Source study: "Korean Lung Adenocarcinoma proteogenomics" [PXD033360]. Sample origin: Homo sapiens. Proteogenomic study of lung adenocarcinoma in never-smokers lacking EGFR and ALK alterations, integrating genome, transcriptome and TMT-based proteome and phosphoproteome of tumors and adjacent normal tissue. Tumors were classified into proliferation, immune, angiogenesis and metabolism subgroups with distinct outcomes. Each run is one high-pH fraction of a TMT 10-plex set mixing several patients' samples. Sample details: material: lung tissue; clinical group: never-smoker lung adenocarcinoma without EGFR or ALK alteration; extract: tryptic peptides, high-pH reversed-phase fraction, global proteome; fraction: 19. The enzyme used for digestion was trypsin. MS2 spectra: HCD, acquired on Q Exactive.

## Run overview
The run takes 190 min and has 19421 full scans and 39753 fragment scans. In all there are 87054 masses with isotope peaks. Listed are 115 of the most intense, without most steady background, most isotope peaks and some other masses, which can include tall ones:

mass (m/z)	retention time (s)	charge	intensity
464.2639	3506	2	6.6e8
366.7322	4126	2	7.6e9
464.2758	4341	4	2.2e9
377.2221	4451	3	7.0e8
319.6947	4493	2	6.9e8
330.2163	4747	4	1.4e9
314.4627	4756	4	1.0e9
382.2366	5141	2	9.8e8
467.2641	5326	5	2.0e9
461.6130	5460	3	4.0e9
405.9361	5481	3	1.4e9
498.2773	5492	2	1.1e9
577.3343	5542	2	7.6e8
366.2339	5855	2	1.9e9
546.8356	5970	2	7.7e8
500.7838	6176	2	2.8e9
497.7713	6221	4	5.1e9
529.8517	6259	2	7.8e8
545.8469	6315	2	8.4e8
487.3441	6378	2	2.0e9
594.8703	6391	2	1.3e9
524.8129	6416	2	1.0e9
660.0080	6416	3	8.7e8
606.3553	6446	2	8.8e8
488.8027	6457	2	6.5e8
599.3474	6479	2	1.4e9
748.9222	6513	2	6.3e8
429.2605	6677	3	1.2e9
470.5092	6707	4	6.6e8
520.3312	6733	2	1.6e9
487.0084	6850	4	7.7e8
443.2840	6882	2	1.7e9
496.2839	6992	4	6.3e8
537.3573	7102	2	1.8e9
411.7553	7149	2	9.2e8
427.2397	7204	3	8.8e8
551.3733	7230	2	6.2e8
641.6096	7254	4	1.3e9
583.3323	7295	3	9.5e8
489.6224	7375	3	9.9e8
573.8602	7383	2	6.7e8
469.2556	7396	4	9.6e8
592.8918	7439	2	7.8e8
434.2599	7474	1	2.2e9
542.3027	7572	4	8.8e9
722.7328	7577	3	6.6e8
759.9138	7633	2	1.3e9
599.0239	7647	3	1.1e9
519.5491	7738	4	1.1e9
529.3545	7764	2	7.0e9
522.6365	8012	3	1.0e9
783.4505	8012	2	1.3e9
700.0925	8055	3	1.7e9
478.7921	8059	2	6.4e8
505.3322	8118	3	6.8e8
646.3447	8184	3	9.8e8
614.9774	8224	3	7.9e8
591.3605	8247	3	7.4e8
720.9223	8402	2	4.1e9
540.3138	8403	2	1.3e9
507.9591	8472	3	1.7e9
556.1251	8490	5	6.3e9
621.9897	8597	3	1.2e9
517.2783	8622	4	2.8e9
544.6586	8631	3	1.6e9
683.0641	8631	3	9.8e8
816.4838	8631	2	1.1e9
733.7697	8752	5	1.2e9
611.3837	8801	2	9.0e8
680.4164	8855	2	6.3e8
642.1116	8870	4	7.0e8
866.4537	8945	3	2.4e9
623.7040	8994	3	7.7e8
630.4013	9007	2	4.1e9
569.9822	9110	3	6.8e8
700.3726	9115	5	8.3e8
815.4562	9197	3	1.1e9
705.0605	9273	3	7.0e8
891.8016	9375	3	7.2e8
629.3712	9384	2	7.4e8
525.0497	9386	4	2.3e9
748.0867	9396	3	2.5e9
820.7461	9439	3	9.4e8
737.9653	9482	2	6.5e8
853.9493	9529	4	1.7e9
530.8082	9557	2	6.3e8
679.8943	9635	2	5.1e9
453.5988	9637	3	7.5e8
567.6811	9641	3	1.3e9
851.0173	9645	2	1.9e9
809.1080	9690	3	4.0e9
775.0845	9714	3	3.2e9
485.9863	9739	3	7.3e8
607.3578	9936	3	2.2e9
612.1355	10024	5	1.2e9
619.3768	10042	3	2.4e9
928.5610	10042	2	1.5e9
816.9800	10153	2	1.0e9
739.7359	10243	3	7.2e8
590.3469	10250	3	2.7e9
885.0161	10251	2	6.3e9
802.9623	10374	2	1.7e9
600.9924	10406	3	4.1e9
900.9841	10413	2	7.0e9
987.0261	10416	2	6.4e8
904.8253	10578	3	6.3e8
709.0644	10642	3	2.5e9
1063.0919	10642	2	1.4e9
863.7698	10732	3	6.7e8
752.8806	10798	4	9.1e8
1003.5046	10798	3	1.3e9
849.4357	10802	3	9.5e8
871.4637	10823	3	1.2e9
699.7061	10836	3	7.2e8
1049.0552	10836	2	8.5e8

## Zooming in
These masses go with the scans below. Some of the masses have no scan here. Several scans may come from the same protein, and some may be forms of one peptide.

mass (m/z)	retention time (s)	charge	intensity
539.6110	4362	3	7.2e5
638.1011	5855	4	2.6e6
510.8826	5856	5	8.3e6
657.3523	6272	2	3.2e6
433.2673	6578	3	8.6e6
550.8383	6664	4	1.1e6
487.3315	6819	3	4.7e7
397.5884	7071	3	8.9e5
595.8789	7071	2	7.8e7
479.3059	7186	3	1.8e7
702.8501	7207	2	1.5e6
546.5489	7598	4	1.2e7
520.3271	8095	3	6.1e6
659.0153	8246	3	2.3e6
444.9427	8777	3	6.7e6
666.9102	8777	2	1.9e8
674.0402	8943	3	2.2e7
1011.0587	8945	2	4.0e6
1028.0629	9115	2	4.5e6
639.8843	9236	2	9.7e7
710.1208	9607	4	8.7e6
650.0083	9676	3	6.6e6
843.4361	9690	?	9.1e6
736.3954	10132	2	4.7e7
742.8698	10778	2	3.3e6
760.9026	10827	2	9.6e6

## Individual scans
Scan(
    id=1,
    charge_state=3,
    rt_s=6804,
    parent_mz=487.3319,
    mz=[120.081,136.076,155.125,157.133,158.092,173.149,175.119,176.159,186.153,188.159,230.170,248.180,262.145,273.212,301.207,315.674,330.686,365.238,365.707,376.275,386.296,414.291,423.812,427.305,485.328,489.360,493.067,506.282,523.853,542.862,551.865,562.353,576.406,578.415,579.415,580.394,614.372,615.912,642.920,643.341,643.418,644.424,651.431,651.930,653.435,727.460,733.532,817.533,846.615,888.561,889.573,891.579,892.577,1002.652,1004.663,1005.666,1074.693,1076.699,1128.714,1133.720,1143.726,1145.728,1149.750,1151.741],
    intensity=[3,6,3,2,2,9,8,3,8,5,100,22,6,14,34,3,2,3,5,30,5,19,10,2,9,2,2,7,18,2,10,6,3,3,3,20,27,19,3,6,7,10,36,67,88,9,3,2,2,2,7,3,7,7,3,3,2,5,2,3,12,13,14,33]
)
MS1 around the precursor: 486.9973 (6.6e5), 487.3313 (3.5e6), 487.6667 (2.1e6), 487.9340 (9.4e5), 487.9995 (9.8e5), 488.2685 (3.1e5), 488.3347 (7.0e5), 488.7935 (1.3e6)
Putative IDs:
1) [TMT6plex]-AIAEIK[TMT6plex]K[TMT6plex] [highly likely, 85%]
2) [TMT6plex]-ALAEIK[TMT6plex]K[TMT6plex] [less likely, 10%]
Leucine and isoleucine cannot be told apart here.
Peak labels under the best match:
230.170 tag ion
273.212 a1
301.207 b1
376.275 y1
386.296 a2
414.291 b2
423.812 y3 2+
485.328 b3
523.853 y5 2+
542.862 b6 2+
580.394 y6 2+
614.372 b4
727.460 b5
733.532 y2
846.615 y3

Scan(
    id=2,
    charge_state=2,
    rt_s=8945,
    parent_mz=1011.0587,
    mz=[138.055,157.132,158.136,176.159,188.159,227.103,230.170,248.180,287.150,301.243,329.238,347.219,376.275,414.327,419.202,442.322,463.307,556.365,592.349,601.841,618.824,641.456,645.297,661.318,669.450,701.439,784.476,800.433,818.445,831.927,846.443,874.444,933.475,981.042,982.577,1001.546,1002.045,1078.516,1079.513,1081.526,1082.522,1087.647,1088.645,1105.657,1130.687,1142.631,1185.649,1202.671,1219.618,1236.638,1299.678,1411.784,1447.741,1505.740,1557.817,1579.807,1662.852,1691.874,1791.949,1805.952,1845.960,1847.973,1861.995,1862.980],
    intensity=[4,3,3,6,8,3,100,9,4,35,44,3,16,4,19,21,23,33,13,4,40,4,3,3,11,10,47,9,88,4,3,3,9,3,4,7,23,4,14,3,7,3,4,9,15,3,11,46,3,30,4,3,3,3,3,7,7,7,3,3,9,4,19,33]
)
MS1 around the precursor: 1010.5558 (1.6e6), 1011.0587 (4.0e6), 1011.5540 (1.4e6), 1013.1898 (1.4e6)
Putative IDs:
1) [TMT6plex]-VINIDFRDPEESK[TMT6plex] at M+1 [almost certain, 99%]
Peak labels:
227.103 int PE
230.170 tag ion
301.243 a1
329.238 b1
376.275 y1
414.327 a2
419.202 int DFR
442.322 b2
463.307 y2
556.365 b3
592.349 y3
601.841 b8 2+
618.824 y8 2+
641.456 a4
669.450 b4
784.476 b5
800.433 y5-H2O
818.445 y5
846.443 y12 2+
933.475 y6
1001.546 prec-H2O 2+
1002.045 prec-NH3 2+
1087.647 b7
1088.645 b7 isotope
1185.649 b8-NH3
1202.671 b8
1219.618 y8-NH3
1236.638 y8
1557.817 b11
1691.874 y12

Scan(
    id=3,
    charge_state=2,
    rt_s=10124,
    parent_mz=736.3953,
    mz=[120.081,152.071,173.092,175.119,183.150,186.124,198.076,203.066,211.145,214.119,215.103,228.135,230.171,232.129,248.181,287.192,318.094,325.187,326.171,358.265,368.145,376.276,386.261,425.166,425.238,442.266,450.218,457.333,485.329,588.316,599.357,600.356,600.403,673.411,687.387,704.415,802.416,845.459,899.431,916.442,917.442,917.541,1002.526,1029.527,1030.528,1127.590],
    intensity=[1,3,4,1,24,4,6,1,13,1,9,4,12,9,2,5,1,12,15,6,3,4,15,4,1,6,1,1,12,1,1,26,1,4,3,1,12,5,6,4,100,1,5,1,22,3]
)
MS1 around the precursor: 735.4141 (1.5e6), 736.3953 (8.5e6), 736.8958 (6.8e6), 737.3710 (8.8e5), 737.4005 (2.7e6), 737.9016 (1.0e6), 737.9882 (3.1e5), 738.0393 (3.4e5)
Putative IDs:
1) [TMT6plex]-GVVDSDDLPLNV [almost certain, 99%]
Peak labels:
183.150 int LP-CO
203.066 int DS
211.145 int LP
214.119 y2-H2O
215.103 y2-NH3
228.135 int LN
230.171 tag ion
232.129 y2
287.192 b1
318.094 int DSD
325.187 int PLN
326.171 int DLP
358.265 a2
386.261 b2
425.238 y4-NH3
442.266 y4
457.333 a3
485.329 b3
600.356 b4
687.387 b5
802.416 b6
899.431 b7-H2O
917.442 b7
1002.526 a8
1030.528 b8

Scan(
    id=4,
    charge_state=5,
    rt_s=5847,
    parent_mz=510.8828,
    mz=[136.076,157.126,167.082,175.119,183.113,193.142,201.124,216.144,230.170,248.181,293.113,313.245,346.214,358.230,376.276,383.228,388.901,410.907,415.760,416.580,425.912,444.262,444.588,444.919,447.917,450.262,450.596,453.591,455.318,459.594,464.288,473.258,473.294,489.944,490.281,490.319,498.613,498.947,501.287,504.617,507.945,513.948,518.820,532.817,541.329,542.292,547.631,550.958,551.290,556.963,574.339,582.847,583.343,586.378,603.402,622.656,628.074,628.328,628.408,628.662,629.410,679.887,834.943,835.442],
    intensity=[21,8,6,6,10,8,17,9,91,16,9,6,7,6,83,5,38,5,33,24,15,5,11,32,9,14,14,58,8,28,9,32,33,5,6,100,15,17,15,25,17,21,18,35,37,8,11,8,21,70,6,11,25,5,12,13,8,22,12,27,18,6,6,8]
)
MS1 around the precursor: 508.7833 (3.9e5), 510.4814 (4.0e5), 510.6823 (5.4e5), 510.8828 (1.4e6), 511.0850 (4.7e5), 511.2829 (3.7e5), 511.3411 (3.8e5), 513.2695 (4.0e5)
Putative IDs:
1) [TMT6plex]-AGDK[TMT6plex]PHM[Oxidation]QTYEVDLNK[TMT6plex] at M+1 [highly likely, 90%]
Peak labels:
136.076 Y immonium
230.170 tag ion
358.230 b2
376.276 y1
415.760 b4 2+
464.288 b5 2+
473.258 b3
473.294 y2-NH3
490.319 y2
532.817 b6 2+
586.378 y3-NH3
603.402 y3

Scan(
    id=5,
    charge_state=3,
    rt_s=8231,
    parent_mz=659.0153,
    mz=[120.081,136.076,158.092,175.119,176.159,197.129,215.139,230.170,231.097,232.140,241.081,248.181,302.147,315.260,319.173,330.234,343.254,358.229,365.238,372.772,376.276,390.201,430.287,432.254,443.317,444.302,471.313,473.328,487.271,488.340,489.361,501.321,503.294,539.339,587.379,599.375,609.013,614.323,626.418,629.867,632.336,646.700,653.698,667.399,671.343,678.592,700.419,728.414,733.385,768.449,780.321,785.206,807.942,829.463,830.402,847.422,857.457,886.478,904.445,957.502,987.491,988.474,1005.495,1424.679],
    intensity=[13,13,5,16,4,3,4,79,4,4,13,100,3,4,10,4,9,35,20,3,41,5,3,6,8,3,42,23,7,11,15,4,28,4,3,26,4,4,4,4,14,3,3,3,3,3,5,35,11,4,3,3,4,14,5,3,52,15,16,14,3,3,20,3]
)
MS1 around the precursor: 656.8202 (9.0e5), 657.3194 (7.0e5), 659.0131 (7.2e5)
Putative IDs:
1) [TMT6plex]-QIQEEITGNTEALSGR [almost certain, 99%]
Peak labels:
158.092 y1-NH3
175.119 y1
197.129 int IT-H2O
215.139 int IT
230.170 tag ion
231.097 int TE
232.140 y2
302.147 y3-NH3
319.173 y3
330.234 a1
358.229 b1
432.254 y4
443.317 a2
471.313 b2
503.294 y5
599.375 b3
614.323 y6-H2O
632.336 y6
700.419 a4
728.414 b4
733.385 y7
829.463 a5
830.402 y8-NH3
847.422 y8
857.457 b5
904.445 y9
987.491 y10-H2O
988.474 y10-NH3
1005.495 y10

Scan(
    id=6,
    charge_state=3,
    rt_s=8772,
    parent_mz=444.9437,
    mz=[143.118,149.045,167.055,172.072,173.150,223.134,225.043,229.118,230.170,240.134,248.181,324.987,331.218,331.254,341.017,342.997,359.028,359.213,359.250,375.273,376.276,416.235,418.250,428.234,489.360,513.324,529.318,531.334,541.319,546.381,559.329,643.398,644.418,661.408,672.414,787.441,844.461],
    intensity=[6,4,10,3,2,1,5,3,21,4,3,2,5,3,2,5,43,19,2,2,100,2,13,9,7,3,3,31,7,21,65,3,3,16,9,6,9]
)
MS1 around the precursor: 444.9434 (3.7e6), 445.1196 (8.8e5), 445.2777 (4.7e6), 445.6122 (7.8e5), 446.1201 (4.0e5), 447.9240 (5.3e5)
Putative IDs:
1) [TMT6plex]-ESLIDGIK[TMT6plex] [about even, 50%]
2) [TMT6plex]-ESILDGLK[TMT6plex] [about even, 50%]
Leucine and isoleucine cannot be told apart here.
Peak labels under the best match:
229.118 int ID
230.170 tag ion
331.218 a1
359.213 b1
359.250 y1-NH3
376.276 y1
418.250 a2
428.234 b2-H2O
489.360 y2
531.334 a3
541.319 b3-H2O
546.381 y3
559.329 b3
643.398 y4-H2O
644.418 a4
661.408 y4
672.414 b4
787.441 b5
844.461 b6

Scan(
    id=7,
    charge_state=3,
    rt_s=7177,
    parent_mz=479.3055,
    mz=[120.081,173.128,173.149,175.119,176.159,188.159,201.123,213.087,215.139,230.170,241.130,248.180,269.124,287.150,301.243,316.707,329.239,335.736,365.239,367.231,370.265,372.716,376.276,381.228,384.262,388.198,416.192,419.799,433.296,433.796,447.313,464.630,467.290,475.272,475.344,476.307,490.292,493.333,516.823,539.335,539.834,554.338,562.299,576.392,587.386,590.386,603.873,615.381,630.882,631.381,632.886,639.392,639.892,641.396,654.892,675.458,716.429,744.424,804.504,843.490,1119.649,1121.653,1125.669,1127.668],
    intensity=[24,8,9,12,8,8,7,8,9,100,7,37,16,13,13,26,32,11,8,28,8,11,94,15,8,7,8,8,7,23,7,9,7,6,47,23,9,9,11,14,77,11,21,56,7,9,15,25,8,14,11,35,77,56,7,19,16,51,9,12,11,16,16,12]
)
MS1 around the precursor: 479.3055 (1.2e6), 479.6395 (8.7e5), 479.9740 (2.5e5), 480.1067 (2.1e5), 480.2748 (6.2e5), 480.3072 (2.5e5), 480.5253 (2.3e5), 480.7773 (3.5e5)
Putative IDs:
1) [TMT6plex]-VFREVTVK[TMT6plex] [almost certain, 99%]
Peak labels:
120.081 F immonium
230.170 tag ion
301.243 a1
316.707 b3 2+
329.239 b1
372.716 b4-NH3 2+
376.276 y1
381.228 b4 2+
475.344 y2
476.307 b2
554.338 y7 2+
576.392 y3
615.381 b3-NH3
675.458 y4
744.424 b4-NH3
804.504 y5
843.490 b5-NH3

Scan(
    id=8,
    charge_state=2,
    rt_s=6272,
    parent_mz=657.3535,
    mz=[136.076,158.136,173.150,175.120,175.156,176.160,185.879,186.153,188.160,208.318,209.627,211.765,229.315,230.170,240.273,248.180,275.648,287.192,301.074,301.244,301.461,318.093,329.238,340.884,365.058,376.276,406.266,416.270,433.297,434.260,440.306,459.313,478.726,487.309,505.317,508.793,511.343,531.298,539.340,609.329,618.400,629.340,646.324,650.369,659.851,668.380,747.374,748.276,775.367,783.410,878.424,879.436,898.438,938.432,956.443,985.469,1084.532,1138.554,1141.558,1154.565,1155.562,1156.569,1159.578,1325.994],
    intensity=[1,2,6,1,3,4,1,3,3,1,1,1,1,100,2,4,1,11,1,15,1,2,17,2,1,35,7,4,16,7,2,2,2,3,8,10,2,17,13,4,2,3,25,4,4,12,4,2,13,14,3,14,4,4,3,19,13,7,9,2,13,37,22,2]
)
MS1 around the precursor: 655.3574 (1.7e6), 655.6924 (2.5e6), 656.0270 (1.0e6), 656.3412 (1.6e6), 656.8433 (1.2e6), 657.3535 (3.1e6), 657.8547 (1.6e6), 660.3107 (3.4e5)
Putative IDs:
1) [TMT6plex]-VSDDEYK[TMT6plex] [almost certain, 99%]
Peak labels:
136.076 Y immonium
230.170 tag ion
301.244 a1
318.093 int SDD
329.238 b1
376.276 y1
416.270 b2
531.298 b3
539.340 y2
646.324 b4
650.369 y3-H2O
668.380 y3
747.374 a5
775.367 b5
783.410 y4
898.438 y5
938.432 b6
985.469 y6

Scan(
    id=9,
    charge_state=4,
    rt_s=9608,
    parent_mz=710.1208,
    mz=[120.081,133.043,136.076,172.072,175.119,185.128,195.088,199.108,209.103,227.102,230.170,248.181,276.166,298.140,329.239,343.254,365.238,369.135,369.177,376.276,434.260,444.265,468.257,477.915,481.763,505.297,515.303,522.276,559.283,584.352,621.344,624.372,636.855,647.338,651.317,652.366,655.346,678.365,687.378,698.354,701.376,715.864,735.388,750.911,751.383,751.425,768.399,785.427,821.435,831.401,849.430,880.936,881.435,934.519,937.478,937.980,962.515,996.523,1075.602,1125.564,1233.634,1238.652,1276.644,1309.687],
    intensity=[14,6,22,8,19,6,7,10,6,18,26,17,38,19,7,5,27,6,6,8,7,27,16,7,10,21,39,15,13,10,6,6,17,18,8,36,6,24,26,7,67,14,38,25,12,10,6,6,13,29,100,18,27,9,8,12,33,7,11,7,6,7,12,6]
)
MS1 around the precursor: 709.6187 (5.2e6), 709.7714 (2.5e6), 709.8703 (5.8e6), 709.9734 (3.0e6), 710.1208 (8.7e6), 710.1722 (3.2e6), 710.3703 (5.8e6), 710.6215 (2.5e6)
Putative IDs:
1) [TMT6plex]-VDAYGNLLVC[Carbamidomethyl]AHGFNFIRGPETR at M+2 [almost certain, 99%]
Peak labels:
120.081 F immonium
133.043 C(cam) immonium
136.076 Y immonium
172.072 int GN
175.119 y1
195.088 int HG
199.108 int PE-CO
209.103 int AH
227.102 int PE
230.170 tag ion
276.166 y2
329.239 b1
369.135 int C[Carbamidomethyl]AH
444.265 b2
515.303 b3
559.283 y5
647.338 y11 2+
678.365 b4
698.354 y6-NH3
715.864 y12 2+
735.388 b5
751.383 y13 2+
821.435 a6
831.401 y14 2+
849.430 b6
880.936 y15 2+
881.435 y15 2+ isotope
934.519 a7
937.478 y16 2+
937.980 y16 2+ isotope
962.515 b7
1075.602 b8
1276.644 y11-NH3

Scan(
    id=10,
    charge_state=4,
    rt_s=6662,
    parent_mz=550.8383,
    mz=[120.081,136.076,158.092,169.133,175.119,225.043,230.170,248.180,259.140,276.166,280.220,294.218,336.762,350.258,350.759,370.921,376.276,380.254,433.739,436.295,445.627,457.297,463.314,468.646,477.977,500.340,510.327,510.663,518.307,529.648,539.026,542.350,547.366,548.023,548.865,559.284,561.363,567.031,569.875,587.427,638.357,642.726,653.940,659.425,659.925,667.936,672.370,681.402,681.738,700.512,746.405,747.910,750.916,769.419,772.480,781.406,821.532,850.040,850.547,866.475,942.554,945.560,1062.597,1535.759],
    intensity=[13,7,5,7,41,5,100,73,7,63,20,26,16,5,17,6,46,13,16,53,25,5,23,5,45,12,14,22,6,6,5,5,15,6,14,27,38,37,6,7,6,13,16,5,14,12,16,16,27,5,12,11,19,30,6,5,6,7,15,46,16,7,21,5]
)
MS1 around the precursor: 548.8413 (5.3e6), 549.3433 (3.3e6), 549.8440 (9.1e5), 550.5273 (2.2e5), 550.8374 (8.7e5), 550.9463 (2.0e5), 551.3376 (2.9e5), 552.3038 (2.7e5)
Putative IDs:
1) [TMT6plex]-K[TMT6plex]LPQGRPVPPLGPETR [almost certain, 99%]
Peak labels:
158.092 y1-NH3
175.119 y1
230.170 tag ion
259.140 y2-NH3
276.166 y2
294.218 b1 2+
350.759 b2 2+
380.254 b6 3+
433.739 y8 2+
445.627 b8 3+
463.314 b4 2+
477.977 b9 3+
510.327 b10 3+
510.663 b10 3+ isotope
548.023 b11 3+
559.284 y5
561.363 b6-NH3 2+
567.031 b12 3+
569.875 b6 2+
587.427 b1
638.357 y12 2+
659.425 b8-NH3 2+
667.936 b8 2+
672.370 y6
700.512 b2
750.916 y14 2+
769.419 y7
821.532 b11 2+
850.040 b12 2+
866.475 y8
1062.597 y10

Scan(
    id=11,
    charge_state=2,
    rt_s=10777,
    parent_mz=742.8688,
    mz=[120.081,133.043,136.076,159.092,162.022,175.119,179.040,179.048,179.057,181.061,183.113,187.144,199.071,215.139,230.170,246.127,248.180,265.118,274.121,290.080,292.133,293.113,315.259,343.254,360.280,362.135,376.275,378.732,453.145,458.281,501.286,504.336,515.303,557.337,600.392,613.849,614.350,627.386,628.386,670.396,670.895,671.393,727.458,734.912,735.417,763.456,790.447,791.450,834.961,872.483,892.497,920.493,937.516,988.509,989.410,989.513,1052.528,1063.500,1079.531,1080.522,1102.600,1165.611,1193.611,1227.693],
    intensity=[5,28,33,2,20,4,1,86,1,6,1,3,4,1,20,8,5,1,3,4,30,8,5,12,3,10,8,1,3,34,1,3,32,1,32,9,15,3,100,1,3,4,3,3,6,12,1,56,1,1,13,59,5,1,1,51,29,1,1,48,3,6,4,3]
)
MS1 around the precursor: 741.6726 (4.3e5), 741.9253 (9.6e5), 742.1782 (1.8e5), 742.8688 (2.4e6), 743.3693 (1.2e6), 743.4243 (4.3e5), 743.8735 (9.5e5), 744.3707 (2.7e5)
Putative IDs:
1) [TMT6plex]-LDGLYEC[Carbamidomethyl]ILC[Carbamidomethyl] [almost certain, 99%]
Peak labels:
133.043 C(cam) immonium
136.076 Y immonium
179.048 y1
230.170 tag ion
265.118 int YE-CO
274.121 y2-H2O
290.080 int EC[Carbamidomethyl]
292.133 y2
293.113 int YE
315.259 a1
343.254 b1
453.145 int YEC[Carbamidomethyl]
458.281 b2
515.303 b3
600.392 a4
628.386 b4
763.456 a5
791.450 b5
892.497 a6
920.493 b6
1052.528 a7
1080.522 b7
1165.611 a8
1193.611 b8

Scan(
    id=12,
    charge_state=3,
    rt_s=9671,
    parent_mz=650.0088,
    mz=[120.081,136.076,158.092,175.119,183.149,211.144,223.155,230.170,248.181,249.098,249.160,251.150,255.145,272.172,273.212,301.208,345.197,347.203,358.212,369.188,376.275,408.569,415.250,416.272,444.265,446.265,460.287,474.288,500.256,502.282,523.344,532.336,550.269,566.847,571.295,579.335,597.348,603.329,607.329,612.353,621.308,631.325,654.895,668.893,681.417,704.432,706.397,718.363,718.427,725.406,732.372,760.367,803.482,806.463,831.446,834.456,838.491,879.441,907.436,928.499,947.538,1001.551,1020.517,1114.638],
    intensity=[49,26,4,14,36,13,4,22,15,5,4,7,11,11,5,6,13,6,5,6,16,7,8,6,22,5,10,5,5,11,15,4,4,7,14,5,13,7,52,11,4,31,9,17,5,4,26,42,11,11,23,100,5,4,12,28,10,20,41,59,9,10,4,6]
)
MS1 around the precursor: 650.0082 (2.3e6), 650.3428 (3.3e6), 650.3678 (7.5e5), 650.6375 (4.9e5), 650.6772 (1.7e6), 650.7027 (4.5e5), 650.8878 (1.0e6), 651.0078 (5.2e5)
Putative IDs:
1) [TMT6plex]-ANSEEFIPIFANNPR [almost certain, 99%]
Peak labels:
120.081 F immonium
158.092 y1-NH3
175.119 y1
183.149 int IP-CO
211.144 int IP
230.170 tag ion
255.145 y2-NH3
272.172 y2
273.212 a1
301.208 b1
358.212 int FIP
369.188 y3-NH3
415.250 b2
474.288 a3
500.256 y4
502.282 b3
571.295 y5
603.329 a4
631.325 b4
718.363 y6
732.372 a5
760.367 b5
831.446 y7
879.441 a6
907.436 b6
928.499 y8
1020.517 b7

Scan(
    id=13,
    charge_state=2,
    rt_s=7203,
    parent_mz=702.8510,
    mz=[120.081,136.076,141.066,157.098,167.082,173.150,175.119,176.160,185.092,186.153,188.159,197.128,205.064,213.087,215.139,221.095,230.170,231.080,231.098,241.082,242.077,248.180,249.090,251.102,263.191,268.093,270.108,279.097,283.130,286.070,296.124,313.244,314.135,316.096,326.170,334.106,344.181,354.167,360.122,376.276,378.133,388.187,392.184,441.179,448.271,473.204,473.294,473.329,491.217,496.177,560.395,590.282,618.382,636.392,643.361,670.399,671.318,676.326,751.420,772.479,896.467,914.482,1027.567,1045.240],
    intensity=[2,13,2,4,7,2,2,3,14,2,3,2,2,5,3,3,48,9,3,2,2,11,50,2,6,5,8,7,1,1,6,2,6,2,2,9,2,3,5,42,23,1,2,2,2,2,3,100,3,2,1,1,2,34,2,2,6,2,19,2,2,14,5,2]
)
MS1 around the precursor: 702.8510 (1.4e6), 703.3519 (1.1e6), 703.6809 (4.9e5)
Putative IDs:
1) M[Oxidation]TELYDYPK[TMT6plex] [almost certain, 99%]
Peak labels:
136.076 Y immonium
185.092 b2-CH4SO
213.087 int TE-H2O
221.095 a2
230.170 tag ion
231.080 b2-H2O
231.098 int TE
249.090 b2
251.102 int YD-CO
279.097 int YD
314.135 b3-CH4SO
326.170 int TEL-H2O
344.181 int TEL
360.122 b3-H2O
376.276 y1
378.133 b3
392.184 int LYD
473.204 b4-H2O
473.329 y2
491.217 b4
590.282 b5-CH4SO
618.382 y3-H2O
636.392 y3
751.420 y4
896.467 y5-H2O
914.482 y5
1027.567 y6

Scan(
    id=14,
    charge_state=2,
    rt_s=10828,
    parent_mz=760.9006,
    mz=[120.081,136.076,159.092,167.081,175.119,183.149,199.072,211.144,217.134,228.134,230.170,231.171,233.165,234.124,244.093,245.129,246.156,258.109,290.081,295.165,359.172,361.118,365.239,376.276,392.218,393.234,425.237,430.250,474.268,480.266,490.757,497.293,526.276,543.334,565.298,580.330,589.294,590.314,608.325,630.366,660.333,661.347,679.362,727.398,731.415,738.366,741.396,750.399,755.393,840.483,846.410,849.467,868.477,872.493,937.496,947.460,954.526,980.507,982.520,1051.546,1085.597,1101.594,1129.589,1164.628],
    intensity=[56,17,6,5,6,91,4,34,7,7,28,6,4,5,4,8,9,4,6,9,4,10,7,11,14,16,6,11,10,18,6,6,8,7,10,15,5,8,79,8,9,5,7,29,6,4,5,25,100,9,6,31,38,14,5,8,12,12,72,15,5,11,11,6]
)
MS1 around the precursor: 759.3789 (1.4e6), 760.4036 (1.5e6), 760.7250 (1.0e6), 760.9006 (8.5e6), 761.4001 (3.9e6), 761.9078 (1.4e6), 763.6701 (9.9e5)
Putative IDs:
1) [TMT6plex]-YSQFINFPIY [almost certain, 99%]
Peak labels:
120.081 F immonium
136.076 Y immonium
183.149 int PI-CO
211.144 int PI
217.134 int FP-CO
228.134 int IN
230.170 tag ion
245.129 int FP
295.165 y2
359.172 int NFP
365.239 a1
392.218 y3
393.234 b1
480.266 b2
580.330 a3
590.314 b3-H2O
608.325 b3
727.398 a4
738.366 b4-NH3
755.393 b4
840.483 a5
868.477 b5
954.526 a6
982.520 b6
1101.594 a7
1129.589 b7

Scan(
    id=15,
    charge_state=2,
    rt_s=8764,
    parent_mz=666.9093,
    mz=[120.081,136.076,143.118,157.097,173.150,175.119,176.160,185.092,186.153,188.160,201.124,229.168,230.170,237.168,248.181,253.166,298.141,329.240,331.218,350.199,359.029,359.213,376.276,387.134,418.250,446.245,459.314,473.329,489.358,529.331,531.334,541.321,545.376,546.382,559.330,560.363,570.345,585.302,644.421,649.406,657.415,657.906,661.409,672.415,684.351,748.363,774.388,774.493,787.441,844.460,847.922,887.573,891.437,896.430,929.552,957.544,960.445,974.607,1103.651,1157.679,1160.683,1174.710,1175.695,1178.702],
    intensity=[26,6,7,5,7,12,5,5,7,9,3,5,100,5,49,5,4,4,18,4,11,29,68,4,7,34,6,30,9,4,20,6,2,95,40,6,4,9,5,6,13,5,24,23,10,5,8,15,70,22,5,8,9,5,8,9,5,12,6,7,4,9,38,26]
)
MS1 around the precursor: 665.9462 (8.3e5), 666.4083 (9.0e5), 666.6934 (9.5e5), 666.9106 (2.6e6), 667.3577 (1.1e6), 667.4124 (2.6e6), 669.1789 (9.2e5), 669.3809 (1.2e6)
Putative IDs:
1) [TMT6plex]-ESLIDGIK[TMT6plex] [about even, 50%]
2) [TMT6plex]-ESILDGLK[TMT6plex] [about even, 50%]
Leucine and isoleucine cannot be told apart here.
Peak labels under the best match:
201.124 int SL
230.170 tag ion
331.218 a1
359.213 b1
376.276 y1
418.250 a2
446.245 b2
489.358 y2
531.334 a3
541.321 b3-H2O
546.382 y3
559.330 b3
644.421 a4
657.906 prec-H2O 2+
661.409 y4
672.415 b4
774.493 y5
787.441 b5
844.460 b6
887.573 y6
929.552 a7
957.544 b7
974.607 y7

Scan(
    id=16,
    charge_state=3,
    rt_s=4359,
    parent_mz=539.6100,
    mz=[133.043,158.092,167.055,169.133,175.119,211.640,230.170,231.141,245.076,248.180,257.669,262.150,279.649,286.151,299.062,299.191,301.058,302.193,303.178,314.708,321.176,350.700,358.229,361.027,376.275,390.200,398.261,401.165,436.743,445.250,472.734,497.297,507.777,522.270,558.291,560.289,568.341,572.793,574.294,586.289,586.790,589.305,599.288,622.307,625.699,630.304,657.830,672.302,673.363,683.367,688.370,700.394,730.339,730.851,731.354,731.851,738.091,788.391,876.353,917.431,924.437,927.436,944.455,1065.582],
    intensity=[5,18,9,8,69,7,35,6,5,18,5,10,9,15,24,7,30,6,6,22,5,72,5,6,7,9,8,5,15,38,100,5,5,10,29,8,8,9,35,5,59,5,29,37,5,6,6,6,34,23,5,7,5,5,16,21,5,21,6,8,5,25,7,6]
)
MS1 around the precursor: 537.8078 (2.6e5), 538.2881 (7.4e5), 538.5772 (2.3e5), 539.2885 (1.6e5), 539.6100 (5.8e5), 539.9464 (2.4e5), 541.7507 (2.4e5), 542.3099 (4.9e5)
Putative IDs:
1) [TMT6plex]-QRADEDVEAAQR [almost certain, 99%]
Peak labels:
158.092 y1-NH3
175.119 y1
230.170 tag ion
245.076 int DE
257.669 b2 2+
286.151 y2-NH3
303.178 y2
350.700 b4 2+
358.229 b1
445.250 y4
472.734 b6 2+
522.270 b7 2+
568.341 b3-NH3
574.294 y5
586.790 b8 2+
622.307 b9 2+
630.304 y11 2+
657.830 b10 2+
673.363 y6
683.367 b4-NH3
700.394 b4
788.391 y7
917.431 y8
927.436 b6-NH3
944.455 b6

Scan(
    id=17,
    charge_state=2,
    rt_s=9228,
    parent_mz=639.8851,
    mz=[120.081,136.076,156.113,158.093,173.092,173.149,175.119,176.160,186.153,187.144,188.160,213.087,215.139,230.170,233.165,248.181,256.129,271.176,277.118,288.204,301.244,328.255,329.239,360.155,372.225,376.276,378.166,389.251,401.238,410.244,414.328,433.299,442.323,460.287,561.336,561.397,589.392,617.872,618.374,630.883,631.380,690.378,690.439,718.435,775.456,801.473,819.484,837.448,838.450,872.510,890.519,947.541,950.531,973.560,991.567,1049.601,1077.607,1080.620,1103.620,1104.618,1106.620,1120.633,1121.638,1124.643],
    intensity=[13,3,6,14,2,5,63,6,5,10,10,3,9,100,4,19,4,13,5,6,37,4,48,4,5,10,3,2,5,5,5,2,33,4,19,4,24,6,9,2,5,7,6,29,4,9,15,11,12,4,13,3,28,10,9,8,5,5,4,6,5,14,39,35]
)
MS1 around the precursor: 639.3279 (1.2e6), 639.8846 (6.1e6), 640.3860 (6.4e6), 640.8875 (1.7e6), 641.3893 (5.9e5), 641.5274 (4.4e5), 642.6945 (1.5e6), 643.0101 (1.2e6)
Putative IDs:
1) [TMT6plex]-VLFETATLR [almost certain, 99%]
Peak labels:
120.081 F immonium
158.093 y1-NH3
173.092 int TA
175.119 y1
187.144 int TL-CO
215.139 int TL
230.170 tag ion
271.176 y2-NH3
277.118 int FE
288.204 y2
301.244 a1
329.239 b1
360.155 int FET-H2O
372.225 y3-NH3
378.166 int FET
389.251 y3
414.328 a2
442.323 b2
460.287 y4
561.336 y5
561.397 a3
589.392 b3
630.883 prec-H2O 2+
690.378 y6
690.439 a4
718.435 b4
801.473 b5-H2O
819.484 b5
837.448 y7
872.510 b6-H2O
890.519 b6
950.531 y8
973.560 b7-H2O
991.567 b7

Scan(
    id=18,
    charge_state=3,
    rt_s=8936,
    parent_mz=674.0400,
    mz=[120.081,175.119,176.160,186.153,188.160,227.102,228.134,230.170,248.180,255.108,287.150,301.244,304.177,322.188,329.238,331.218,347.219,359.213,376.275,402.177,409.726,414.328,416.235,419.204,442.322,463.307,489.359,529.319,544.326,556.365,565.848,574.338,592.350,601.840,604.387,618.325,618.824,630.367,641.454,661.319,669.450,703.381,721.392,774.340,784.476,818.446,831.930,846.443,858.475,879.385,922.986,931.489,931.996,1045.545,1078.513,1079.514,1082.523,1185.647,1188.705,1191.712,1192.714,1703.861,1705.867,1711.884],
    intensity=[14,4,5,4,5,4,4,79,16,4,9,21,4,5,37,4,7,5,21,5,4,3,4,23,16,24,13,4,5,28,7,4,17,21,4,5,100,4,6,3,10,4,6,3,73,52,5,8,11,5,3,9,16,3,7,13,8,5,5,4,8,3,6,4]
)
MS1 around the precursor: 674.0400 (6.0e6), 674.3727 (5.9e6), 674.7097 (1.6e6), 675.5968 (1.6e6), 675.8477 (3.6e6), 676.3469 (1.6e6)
Putative IDs:
1) [TMT6plex]-VINIDFRDPEESK[TMT6plex] [almost certain, 99%]
Peak labels:
120.081 F immonium
227.102 int PE
228.134 int IN
230.170 tag ion
301.244 a1
304.177 int FR
329.238 b1
376.275 y1
409.726 y5 2+
414.328 a2
419.204 int DFR
442.322 b2
463.307 y2
544.326 b7 2+
556.365 b3
574.338 y3-H2O
592.350 y3
601.840 b8 2+
618.824 y8 2+
641.454 a4
669.450 b4
703.381 y4-H2O
721.392 y4
784.476 b5
818.446 y5
846.443 y12 2+
1185.647 b8-NH3

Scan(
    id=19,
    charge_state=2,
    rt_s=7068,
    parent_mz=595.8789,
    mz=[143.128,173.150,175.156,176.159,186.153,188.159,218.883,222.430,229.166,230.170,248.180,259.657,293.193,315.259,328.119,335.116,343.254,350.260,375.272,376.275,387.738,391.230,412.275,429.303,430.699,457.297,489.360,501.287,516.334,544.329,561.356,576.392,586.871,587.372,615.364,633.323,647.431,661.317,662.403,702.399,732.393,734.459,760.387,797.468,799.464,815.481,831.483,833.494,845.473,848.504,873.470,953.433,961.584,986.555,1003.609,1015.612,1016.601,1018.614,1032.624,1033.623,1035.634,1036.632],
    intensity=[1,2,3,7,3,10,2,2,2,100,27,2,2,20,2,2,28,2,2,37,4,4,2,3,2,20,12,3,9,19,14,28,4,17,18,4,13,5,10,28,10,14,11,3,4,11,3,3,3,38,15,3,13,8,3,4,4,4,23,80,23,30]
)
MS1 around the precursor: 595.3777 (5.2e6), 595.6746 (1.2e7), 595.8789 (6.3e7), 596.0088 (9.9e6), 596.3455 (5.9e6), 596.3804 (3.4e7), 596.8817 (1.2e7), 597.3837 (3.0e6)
Putative IDs:
1) [TMT6plex]-LNSASLK[TMT6plex] [almost certain, 99%]
Peak labels:
230.170 tag ion
315.259 a1
343.254 b1
376.275 y1
429.303 a2
457.297 b2
489.360 y2
516.334 a3
544.329 b3
576.392 y3
586.871 prec-H2O 2+
587.372 a4
615.364 b4
647.431 y4
702.399 b5
734.459 y5
797.468 b6-H2O
815.481 b6
831.483 y6-NH3
848.504 y6

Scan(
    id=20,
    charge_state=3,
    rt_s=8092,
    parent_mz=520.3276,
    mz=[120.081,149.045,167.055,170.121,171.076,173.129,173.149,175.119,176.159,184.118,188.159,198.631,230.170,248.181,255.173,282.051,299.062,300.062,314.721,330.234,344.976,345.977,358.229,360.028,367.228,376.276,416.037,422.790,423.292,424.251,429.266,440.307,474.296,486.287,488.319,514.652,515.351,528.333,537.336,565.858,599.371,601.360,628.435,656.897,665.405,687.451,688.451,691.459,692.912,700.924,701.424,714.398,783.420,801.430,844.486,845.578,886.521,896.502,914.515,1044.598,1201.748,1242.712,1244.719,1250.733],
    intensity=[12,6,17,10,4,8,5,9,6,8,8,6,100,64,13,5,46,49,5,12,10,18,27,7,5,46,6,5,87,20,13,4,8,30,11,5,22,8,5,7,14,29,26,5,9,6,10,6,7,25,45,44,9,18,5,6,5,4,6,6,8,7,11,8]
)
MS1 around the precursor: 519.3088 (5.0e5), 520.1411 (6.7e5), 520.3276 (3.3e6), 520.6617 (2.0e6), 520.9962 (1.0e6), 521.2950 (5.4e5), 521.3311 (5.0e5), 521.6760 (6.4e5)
Putative IDs:
1) [TMT6plex]-QAGIDSLLRK[TMT6plex] [almost certain, 99%]
Peak labels:
230.170 tag ion
314.721 y3-NH3 2+
330.234 a1
358.229 b1
376.276 y1
423.292 y5 2+
429.266 b2
486.287 b3
514.652 prec-NH3 3+
515.351 y2-NH3
565.858 y8 2+
599.371 b4
628.435 y3-NH3
714.398 b5
783.420 b6-H2O
801.430 b6
845.578 y5
886.521 a7
896.502 b7-H2O
914.515 b7
1201.748 y9

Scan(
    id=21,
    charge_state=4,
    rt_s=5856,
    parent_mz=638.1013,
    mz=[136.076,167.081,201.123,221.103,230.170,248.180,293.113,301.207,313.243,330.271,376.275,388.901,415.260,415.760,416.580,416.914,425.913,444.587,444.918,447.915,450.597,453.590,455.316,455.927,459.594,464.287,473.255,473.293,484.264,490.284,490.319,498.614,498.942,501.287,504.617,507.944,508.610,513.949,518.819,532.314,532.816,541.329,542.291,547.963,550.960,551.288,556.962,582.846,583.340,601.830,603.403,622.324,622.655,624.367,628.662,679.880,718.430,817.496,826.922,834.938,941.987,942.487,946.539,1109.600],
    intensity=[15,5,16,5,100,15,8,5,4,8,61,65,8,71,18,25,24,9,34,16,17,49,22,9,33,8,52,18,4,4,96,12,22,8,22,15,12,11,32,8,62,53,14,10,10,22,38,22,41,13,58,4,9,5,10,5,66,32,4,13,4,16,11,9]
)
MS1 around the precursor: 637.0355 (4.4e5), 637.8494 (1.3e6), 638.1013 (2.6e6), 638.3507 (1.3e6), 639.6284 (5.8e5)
Putative IDs:
1) [TMT6plex]-AGDK[TMT6plex]PHM[Oxidation]QTYEVDLNK[TMT6plex] [highly likely, 90%]
Peak labels:
136.076 Y immonium
230.170 tag ion
301.207 b1
376.275 y1
415.760 b4 2+
464.287 b5 2+
473.255 b3
473.293 y2-NH3
490.319 y2
532.816 b6 2+
603.403 y3
718.430 y4
817.496 y5
946.539 y6
1109.600 y7

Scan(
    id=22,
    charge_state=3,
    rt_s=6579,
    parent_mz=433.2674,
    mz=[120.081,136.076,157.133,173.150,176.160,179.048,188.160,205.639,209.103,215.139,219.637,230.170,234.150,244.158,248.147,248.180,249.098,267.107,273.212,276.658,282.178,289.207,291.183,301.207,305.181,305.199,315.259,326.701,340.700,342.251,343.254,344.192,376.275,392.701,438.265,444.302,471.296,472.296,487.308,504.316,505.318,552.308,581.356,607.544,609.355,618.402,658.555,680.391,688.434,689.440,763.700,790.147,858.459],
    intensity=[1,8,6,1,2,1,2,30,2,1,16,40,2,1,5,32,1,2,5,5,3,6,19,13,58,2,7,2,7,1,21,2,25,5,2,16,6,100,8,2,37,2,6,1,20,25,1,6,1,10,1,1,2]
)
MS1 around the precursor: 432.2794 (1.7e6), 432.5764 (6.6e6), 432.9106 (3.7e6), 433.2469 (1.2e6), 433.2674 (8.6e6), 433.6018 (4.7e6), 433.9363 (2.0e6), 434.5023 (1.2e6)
Putative IDs:
1) [TMT6plex]-LEHALEK[TMT6plex] [almost certain, 99%]
Peak labels:
209.103 int HA
230.170 tag ion
244.158 y2-H2O 2+
249.098 int EH-H2O
267.107 int EH
305.181 b3 2+
315.259 a1
340.700 b4 2+
343.254 b1
376.275 y1
444.302 a2
472.296 b2
487.308 y2-H2O
505.318 y2
581.356 a3
609.355 b3
618.402 y3
680.391 b4
689.440 y4

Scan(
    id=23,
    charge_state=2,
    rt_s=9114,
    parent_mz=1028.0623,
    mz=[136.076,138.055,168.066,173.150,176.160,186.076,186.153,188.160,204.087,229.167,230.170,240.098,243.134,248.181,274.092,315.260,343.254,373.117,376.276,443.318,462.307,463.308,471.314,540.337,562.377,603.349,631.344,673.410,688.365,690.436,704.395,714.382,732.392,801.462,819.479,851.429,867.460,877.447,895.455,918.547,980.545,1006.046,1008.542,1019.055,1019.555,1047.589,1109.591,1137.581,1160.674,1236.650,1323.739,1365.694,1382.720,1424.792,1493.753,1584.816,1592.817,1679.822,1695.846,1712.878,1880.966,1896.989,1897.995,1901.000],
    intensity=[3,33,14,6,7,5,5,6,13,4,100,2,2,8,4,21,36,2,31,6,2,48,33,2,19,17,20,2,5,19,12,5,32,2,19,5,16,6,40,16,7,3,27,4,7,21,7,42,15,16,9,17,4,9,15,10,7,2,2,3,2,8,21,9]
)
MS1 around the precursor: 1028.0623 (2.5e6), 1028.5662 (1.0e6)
Putative IDs:
1) [TMT6plex]-LQC[Carbamidomethyl]TYIEVEQVSK[TMT6plex] [almost certain, 99%]
Peak labels:
136.076 Y immonium
230.170 tag ion
243.134 int IE
315.260 a1
343.254 b1
376.276 y1
443.318 a2
463.308 y2
471.314 b2
562.377 y3
603.349 a3
631.344 b3
673.410 y4-NH3
690.436 y4
704.395 a4
714.382 b4-H2O
732.392 b4
801.462 y5-H2O
819.479 y5
867.460 a5
877.447 b5-H2O
895.455 b5
918.547 y6
980.545 a6
1008.542 b6
1019.055 prec-H2O 2+
1019.555 prec-NH3 2+
1047.589 y7
1109.591 a7
1137.581 b7
1160.674 y8
1236.650 b8
1323.739 y9
1365.694 b9
1424.792 y10
1493.753 b10
1584.816 y11
1592.817 b11
1695.846 y12-NH3
1712.878 y12

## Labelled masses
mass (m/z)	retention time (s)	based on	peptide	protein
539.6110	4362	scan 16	[TMT6plex]-QRADEDVEAAQR	DEF6
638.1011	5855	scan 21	[TMT6plex]-AGDK[TMT6plex]PHM[Oxidation]QTYEVDLNK[TMT6plex]	SDHB
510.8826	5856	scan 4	[TMT6plex]-AGDK[TMT6plex]PHM[Oxidation]QTYEVDLNK[TMT6plex] at M+1	SDHB
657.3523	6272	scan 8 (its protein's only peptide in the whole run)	[TMT6plex]-VSDDEYK[TMT6plex]	CNNM3 (rests on one peptide)
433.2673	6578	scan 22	[TMT6plex]-LEHALEK[TMT6plex]	LRBA (or a close relative)
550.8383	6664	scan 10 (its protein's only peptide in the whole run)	[TMT6plex]-K[TMT6plex]LPQGRPVPPLGPETR	RALGAPB (rests on one peptide)
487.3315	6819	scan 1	[TMT6plex]-AIAEIK[TMT6plex]K[TMT6plex]	SDHB (or a close relative)
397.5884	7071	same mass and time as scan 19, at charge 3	[TMT6plex]-LNSASLK[TMT6plex]	CD55
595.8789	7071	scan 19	[TMT6plex]-LNSASLK[TMT6plex]	CD55
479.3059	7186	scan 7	[TMT6plex]-VFREVTVK[TMT6plex]	PREP
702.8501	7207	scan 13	M[Oxidation]TELYDYPK[TMT6plex]	PREP
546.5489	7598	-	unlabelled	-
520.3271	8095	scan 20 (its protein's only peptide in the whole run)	[TMT6plex]-QAGIDSLLRK[TMT6plex]	TRAPPC4 (rests on one peptide)
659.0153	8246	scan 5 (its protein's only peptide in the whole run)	[TMT6plex]-QIQEEITGNTEALSGR	PARVA (rests on one peptide)
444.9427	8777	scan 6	[TMT6plex]-ESLIDGIK[TMT6plex] (I or L uncertain)	AHCY (or a close relative)
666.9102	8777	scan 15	[TMT6plex]-ESLIDGIK[TMT6plex] (I or L uncertain)	AHCY (or a close relative)
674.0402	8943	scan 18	[TMT6plex]-VINIDFRDPEESK[TMT6plex]	PREP
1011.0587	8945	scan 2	[TMT6plex]-VINIDFRDPEESK[TMT6plex] at M+1	PREP
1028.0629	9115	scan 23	[TMT6plex]-LQC[Carbamidomethyl]TYIEVEQVSK[TMT6plex]	SCRN2
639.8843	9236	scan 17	[TMT6plex]-VLFETATLR	HSP90B1
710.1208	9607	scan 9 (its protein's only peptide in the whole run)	[TMT6plex]-VDAYGNLLVC[Carbamidomethyl]AHGFNFIRGPETR at M+2	NT5C2 (rests on one peptide)
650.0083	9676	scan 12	[TMT6plex]-ANSEEFIPIFANNPR	VPS11
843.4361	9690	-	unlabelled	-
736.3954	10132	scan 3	[TMT6plex]-GVVDSDDLPLNV	HSP90B1
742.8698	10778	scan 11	[TMT6plex]-LDGLYEC[Carbamidomethyl]ILC[Carbamidomethyl]	SDHB
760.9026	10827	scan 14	[TMT6plex]-YSQFINFPIY	HSP90B1

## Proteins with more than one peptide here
- Scans 1, 4, 11 and 21: 3 peptides of Succinate dehydrogenase [ubiquinone] iron-sulfur subunit, mitochondrial (SDHB, P21912). These scans cover residues 52-67, 180-189 and 262-268 of its 280 residues. 1 of the peptides could also come from a close relative.
- Scans 2, 7, 13 and 18: 3 peptides of Prolyl endopeptidase (PREP, P48147). These scans cover residues 67-75, 313-325 and 421-428 of its 710 residues.
- Scans 3, 14 and 17: 3 peptides of Endoplasmin (HSP90B1, P14625). These scans cover residues 271-280, 435-446 and 716-724 of its 803 residues.